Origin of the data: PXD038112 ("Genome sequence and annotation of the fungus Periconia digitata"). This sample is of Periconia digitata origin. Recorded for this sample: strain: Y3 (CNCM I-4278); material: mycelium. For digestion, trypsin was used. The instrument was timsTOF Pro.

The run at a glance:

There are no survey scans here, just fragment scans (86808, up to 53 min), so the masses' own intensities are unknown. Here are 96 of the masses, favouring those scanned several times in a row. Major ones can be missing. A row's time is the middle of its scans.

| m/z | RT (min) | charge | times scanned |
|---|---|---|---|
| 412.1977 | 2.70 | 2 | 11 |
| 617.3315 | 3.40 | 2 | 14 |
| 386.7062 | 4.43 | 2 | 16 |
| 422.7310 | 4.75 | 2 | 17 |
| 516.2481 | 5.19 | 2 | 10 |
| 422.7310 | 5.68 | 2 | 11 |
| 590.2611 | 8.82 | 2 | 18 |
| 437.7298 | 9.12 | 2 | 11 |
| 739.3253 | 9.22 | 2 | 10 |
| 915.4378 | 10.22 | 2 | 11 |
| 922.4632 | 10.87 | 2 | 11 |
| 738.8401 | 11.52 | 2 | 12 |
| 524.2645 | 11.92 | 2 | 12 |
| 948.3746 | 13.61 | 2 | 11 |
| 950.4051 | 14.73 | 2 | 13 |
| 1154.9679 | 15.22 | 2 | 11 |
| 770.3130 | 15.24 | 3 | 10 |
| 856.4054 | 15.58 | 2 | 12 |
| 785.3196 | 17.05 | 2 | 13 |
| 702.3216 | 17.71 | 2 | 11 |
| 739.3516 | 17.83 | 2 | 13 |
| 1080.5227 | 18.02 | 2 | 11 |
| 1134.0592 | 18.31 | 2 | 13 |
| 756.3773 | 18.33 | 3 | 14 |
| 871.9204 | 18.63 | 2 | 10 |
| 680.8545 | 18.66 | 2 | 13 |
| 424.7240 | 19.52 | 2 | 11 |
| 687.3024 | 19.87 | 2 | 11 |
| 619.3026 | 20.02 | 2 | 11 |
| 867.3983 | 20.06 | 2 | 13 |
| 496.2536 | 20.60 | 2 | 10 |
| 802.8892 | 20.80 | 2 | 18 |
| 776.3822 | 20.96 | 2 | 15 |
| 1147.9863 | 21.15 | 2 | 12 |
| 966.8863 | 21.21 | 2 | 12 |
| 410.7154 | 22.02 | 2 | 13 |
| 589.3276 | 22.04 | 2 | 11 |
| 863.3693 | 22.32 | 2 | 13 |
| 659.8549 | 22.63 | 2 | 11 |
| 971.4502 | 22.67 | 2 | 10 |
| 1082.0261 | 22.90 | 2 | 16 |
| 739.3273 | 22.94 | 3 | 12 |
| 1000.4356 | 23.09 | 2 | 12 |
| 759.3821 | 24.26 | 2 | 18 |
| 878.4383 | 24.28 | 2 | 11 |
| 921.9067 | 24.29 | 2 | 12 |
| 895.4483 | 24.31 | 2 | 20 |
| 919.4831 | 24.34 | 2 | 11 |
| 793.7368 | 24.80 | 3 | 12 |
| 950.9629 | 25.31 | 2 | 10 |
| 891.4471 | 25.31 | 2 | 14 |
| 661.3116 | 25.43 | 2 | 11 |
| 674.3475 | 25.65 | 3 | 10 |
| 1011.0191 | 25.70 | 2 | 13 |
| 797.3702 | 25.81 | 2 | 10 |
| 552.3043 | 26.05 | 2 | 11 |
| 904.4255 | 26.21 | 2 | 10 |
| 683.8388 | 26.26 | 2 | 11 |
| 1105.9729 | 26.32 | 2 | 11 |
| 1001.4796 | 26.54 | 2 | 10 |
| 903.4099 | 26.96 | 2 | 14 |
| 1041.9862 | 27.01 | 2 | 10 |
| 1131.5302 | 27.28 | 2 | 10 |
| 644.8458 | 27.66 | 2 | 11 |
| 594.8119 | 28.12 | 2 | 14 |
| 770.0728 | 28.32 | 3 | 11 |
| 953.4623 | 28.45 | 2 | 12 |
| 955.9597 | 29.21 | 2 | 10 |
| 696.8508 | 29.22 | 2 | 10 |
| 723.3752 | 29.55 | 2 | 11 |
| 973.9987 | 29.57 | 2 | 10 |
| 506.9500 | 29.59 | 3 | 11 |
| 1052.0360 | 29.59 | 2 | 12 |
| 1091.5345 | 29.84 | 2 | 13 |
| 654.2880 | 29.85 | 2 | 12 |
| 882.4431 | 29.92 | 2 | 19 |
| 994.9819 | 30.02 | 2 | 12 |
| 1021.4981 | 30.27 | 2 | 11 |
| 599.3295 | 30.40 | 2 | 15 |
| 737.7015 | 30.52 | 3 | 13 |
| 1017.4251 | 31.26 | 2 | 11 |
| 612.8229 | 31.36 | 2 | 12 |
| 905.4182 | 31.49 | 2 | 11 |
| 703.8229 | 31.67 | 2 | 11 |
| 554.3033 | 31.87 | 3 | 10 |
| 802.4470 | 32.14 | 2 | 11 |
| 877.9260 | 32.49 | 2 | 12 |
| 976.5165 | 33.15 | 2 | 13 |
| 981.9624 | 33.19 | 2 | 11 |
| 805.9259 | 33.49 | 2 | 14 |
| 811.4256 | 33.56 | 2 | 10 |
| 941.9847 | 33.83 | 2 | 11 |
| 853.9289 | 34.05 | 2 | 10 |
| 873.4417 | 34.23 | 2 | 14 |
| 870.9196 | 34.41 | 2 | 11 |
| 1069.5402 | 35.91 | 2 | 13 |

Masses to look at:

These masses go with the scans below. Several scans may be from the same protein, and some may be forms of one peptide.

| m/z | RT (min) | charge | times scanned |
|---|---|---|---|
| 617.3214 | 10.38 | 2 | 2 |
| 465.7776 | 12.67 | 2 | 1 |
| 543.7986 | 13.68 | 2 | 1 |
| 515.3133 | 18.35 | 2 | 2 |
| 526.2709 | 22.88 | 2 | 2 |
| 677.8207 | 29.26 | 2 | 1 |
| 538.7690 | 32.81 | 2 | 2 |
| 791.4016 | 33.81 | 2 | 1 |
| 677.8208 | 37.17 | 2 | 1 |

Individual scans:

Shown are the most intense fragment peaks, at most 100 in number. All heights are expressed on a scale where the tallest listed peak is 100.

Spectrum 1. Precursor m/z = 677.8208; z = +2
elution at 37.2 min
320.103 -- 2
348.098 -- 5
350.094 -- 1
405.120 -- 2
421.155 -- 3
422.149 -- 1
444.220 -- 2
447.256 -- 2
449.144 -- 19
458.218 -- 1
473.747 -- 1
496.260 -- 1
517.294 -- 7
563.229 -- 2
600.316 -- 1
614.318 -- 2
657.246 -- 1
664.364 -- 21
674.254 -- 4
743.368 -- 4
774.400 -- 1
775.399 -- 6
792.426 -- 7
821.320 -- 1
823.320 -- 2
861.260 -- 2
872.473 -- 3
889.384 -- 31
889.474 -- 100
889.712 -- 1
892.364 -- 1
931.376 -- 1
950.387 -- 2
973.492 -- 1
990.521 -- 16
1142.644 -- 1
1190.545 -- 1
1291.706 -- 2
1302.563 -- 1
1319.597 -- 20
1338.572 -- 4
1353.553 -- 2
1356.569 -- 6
Annotation:
517.294 y5
664.364 y6
792.426 y7
889.474 y8
990.521 y9
563.229 b5
774.400 y7-H2O
775.399 y7-NH3
973.492 y9-NH3
674.254 b6-NH3
821.320 b7-NH3
892.364 b8-NH3
444.220 int PQFA
What it could be:
1. C[+57.0215]GFTPQFAGLEK: 90%

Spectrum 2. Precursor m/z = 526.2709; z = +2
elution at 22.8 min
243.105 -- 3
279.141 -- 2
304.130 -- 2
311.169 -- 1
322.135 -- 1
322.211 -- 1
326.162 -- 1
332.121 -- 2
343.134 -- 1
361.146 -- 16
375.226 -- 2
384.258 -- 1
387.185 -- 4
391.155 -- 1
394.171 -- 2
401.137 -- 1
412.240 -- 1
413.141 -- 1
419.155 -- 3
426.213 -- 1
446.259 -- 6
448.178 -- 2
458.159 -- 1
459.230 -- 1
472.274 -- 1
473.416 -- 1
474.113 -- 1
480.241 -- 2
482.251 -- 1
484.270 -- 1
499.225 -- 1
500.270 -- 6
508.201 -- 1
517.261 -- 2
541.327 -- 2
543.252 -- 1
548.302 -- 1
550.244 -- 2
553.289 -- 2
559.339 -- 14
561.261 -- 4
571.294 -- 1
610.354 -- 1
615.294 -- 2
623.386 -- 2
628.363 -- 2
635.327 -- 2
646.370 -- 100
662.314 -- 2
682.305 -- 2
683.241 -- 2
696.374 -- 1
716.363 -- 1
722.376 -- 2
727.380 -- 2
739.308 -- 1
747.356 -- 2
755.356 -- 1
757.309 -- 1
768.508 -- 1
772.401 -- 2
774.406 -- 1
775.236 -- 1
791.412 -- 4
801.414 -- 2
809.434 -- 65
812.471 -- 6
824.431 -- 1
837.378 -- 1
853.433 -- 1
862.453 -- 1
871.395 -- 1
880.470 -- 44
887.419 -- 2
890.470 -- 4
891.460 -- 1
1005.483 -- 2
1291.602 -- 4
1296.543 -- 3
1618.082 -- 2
Annotation:
375.226 y3
446.259 y4
559.339 y5
646.370 y6
809.434 y7
880.470 y8
243.105 b3
541.327 y5-H2O
628.363 y6-H2O
791.412 y7-H2O
862.453 y8-H2O
887.419 b9-H2O
517.261 precursor-H2O 2+
322.135 int AYS
387.185 int SLAD
What it could be:
1. GNAYSLADLK: 99%

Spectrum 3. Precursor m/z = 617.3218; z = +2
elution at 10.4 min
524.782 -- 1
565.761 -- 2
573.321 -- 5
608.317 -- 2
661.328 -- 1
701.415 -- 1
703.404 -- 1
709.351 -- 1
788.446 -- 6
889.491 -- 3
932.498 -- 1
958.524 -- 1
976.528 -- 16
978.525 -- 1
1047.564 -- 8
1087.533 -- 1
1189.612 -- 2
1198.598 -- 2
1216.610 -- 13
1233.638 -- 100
Annotation:
573.321 y5
701.415 y6
788.446 y7
889.491 y8
976.528 y9
1047.564 y10
661.328 b6
1087.533 b10
958.524 y9-H2O
608.317 precursor-H2O 2+
1233.638 precursor
What it could be:
1. WASTSKPESLK: 99%

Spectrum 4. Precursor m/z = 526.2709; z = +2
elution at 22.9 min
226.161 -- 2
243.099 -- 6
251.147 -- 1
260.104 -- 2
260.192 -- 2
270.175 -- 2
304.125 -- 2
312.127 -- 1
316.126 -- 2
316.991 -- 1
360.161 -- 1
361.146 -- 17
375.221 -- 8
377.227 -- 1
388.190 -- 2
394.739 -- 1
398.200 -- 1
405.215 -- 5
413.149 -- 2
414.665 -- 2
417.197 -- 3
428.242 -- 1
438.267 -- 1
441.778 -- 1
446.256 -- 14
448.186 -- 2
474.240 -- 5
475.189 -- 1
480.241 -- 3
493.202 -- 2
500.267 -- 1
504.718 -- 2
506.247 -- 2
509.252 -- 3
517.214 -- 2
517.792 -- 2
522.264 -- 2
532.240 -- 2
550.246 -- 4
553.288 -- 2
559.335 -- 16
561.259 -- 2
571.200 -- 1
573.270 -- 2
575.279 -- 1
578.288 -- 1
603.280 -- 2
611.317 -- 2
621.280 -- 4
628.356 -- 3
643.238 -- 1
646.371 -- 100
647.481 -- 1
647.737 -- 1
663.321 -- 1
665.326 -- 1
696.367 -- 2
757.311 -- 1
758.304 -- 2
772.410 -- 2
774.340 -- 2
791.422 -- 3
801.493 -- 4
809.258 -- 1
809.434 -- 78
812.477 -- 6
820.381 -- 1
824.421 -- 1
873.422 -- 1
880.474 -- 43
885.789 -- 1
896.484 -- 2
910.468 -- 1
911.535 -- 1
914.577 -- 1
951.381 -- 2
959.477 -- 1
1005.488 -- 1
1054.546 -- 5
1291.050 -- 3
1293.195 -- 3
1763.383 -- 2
Same precursor as scan 2 and at about the same time. Recurring here: that scan's y3, y4, y5, y6, y7 and y8.
Annotation:
260.192 y2
375.221 y3
446.256 y4
559.335 y5
646.371 y6
809.434 y7
405.215 y7 2+
880.474 y8
493.202 b5
428.242 y4-H2O
628.356 y6-H2O
791.422 y7-H2O
475.189 b5-H2O
774.340 b8-H2O
What it could be:
1. GNAYSLADLK: 99%

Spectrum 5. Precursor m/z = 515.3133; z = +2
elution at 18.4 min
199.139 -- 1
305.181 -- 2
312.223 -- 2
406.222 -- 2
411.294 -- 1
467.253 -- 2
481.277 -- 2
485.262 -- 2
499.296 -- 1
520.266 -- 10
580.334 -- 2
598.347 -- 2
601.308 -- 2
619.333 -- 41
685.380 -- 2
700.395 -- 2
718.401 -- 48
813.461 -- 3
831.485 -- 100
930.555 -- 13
Annotation:
305.181 y3
406.222 y4
520.266 y5
619.333 y6
718.401 y7
831.485 y8
930.555 y9
199.139 b2
312.223 b3
411.294 b4
700.395 y7-H2O
813.461 y8-H2O
What it could be:
1. VVLVVNTASK: 99%

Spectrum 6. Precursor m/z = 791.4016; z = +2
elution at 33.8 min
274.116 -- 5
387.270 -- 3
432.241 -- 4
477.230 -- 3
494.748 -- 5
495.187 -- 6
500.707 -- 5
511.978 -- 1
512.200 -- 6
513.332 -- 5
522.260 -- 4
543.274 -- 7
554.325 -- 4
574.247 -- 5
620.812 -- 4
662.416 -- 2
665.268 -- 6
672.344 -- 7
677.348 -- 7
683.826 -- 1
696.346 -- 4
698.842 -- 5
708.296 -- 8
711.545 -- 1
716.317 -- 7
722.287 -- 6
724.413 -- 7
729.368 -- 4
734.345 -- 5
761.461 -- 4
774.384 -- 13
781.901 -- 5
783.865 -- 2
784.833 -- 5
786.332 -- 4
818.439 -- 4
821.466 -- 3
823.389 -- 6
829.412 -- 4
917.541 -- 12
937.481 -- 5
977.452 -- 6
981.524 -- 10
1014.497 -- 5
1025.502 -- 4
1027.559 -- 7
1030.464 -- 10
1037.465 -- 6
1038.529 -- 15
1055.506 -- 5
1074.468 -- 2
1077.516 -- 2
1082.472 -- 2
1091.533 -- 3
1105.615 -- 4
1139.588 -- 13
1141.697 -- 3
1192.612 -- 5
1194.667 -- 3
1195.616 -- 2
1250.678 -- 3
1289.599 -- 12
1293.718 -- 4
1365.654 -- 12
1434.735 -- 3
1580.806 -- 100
Annotation:
513.332 y5
761.461 y7
917.541 y9
1194.667 y11
1293.718 y12
665.268 b5
722.287 b6
What it could be:
1. C[+57.0215]QVNYGVTFPVLGK: 75%
2. something unlisted: 25%

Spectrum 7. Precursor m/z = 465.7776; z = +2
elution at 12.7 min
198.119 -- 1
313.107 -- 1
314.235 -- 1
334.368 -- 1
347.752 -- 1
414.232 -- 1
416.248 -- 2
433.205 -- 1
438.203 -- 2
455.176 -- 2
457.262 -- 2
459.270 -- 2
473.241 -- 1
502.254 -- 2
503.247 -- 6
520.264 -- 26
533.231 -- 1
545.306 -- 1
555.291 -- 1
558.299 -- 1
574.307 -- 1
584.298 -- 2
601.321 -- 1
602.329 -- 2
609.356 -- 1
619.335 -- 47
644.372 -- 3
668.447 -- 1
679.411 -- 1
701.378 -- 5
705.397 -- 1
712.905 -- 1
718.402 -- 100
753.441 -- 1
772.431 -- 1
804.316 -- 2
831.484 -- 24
Relative to scan 5, the neutral mass is about 99.07 Da lighter. The peaks in common include that scan's y5, y6, y7 and y8.
Annotation:
520.264 y5
619.335 y6
718.402 y7
831.484 y8
416.248 y8 2+
502.254 y5-H2O
601.321 y6-H2O
701.378 y7-NH3
609.356 b6-NH3
679.411 b7-H2O
457.262 precursor-NH3 2+
414.232 int VVNT
What it could be:
1. VLVVNTASK: 99%

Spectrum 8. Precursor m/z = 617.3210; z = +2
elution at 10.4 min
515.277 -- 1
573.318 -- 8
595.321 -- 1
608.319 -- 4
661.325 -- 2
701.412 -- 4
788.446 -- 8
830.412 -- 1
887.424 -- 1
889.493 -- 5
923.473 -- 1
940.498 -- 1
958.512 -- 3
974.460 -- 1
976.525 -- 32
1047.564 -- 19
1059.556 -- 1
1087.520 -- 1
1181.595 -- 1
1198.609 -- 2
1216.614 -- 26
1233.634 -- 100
The same precursor as scan 3 and at about the same time. The peaks in common include scan 3's b6, b10, y5, y6, y7, y8, y9 and y10.
Annotation:
573.318 y5
701.412 y6
788.446 y7
889.493 y8
976.525 y9
1047.564 y10
661.325 b6
887.424 b8
974.460 b9
1087.520 b10
958.512 y9-H2O
515.277 y10-H2O 2+
608.319 precursor-H2O 2+
1233.634 precursor
What it could be:
1. WASTSKPESLK: 99%

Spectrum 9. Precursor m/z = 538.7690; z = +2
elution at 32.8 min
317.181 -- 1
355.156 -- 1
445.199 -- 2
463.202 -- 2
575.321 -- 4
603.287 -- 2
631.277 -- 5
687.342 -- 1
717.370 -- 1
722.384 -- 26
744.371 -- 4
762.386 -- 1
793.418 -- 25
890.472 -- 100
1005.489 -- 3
Annotation:
575.321 y4
722.384 y5
793.418 y6
890.472 y7
1005.489 y8
355.156 b4
631.277 b6
744.371 int PAFEWL
What it could be:
1. ADPAFEWLK: 99%

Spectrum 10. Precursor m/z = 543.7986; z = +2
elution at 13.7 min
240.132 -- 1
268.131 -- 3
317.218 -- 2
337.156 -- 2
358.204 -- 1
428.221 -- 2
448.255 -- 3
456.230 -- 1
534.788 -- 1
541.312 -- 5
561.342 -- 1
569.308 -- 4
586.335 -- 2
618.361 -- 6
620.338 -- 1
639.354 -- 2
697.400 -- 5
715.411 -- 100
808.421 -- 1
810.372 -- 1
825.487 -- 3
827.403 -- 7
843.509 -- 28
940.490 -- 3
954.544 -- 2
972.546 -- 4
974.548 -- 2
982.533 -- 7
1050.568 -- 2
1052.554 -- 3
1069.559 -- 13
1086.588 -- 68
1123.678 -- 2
Annotation:
317.218 y3
448.255 y4
561.342 y5
618.361 y6
715.411 y7
843.509 y8
972.546 y9
639.354 b6
827.403 b8
940.490 b9
954.544 y9-H2O
810.372 b8-NH3
534.788 precursor-H2O 2+
1086.588 precursor
569.308 int PGLMGL
What it could be:
1. NEKPGLMGLK: 99%

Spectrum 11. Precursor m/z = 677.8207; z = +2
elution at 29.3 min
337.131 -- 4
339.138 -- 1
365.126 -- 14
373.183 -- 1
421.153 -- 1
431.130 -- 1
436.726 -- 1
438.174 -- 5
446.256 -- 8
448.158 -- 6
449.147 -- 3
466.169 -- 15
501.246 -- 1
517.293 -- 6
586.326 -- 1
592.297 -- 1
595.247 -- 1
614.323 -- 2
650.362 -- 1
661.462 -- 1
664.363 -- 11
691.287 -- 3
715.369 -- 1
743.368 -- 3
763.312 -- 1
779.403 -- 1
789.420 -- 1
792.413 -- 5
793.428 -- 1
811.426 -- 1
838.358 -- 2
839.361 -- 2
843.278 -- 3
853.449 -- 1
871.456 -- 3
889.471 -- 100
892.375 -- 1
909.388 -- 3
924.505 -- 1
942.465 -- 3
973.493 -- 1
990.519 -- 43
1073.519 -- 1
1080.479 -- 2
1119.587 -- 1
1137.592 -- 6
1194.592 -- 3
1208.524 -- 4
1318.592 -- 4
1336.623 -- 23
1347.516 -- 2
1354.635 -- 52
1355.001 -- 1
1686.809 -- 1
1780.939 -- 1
Same precursor as scan 1, but 8 min earlier. Recurring here: scan 1's y5, y6, y7, y8 and y9.
Annotation:
446.256 y4
517.293 y5
664.363 y6
792.413 y7
889.471 y8
990.519 y9
1137.592 y10
1194.592 y11
365.126 b3
466.169 b4
691.287 b6
838.358 b7
909.388 b8
1208.524 b11
871.456 y8-H2O
436.726 y8-NH3 2+
973.493 y9-NH3
1119.587 y10-H2O
448.158 b4-H2O
892.375 b8-NH3
337.131 a3
438.174 a4
1354.635 precursor
373.183 int PQF
501.246 int PQFAG
614.323 int PQFAGL
What it could be:
1. C[+57.0215]GFTPQFAGLEK: 99%

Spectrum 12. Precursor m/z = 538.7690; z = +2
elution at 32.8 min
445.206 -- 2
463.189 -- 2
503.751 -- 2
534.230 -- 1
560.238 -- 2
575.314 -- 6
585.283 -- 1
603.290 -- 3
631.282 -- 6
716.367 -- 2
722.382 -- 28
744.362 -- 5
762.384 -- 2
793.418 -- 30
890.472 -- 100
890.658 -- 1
Same precursor as scan 9 and at about the same time. Recurring here: that scan's y4, y5, y6 and y7.
Annotation:
575.314 y4
722.382 y5
793.418 y6
890.472 y7
445.206 int PAFE
534.230 int AFEW
631.282 int PAFEW
744.362 int PAFEWL
What it could be:
1. ADPAFEWLK: 99%

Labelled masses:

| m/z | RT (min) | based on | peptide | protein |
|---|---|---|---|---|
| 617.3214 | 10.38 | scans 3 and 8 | WASTSKPESLK | Glutathione peroxidase (A0A9W4XPA6) |
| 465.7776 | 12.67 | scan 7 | VLVVNTASK | Glutathione peroxidase (A0A9W4XPA6) |
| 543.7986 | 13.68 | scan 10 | NEKPGLMGLK | Glutathione peroxidase (A0A9W4XPA6) |
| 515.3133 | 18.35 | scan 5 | VVLVVNTASK | Glutathione peroxidase (A0A9W4XPA6) |
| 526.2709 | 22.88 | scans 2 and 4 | GNAYSLADLK | Glutathione peroxidase (A0A9W4XPA6) |
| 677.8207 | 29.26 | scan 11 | C[+57.0215]GFTPQFAGLEK | Glutathione peroxidase (A0A9W4XPA6) |
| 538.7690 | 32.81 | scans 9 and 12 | ADPAFEWLK | Glutathione peroxidase (A0A9W4XPA6) |
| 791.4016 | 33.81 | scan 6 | C[+57.0215]QVNYGVTFPVLGK (uncertain) | Glutathione peroxidase (A0A9W4XPA6), if the peptide is right |
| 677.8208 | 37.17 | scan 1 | C[+57.0215]GFTPQFAGLEK | Glutathione peroxidase (A0A9W4XPA6) |

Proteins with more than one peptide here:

- Scans 1, 2, 3, 4, 5, 7, 8, 9, 10, 11 and 12: 7 peptides of Glutathione peroxidase (PDIGIT_LOCUS5398, A0A9W4XPA6). These scans cover residues 145-154, 157-178, 237-255 and 276-286 of its 296 residues. Scan 6 may belong here too.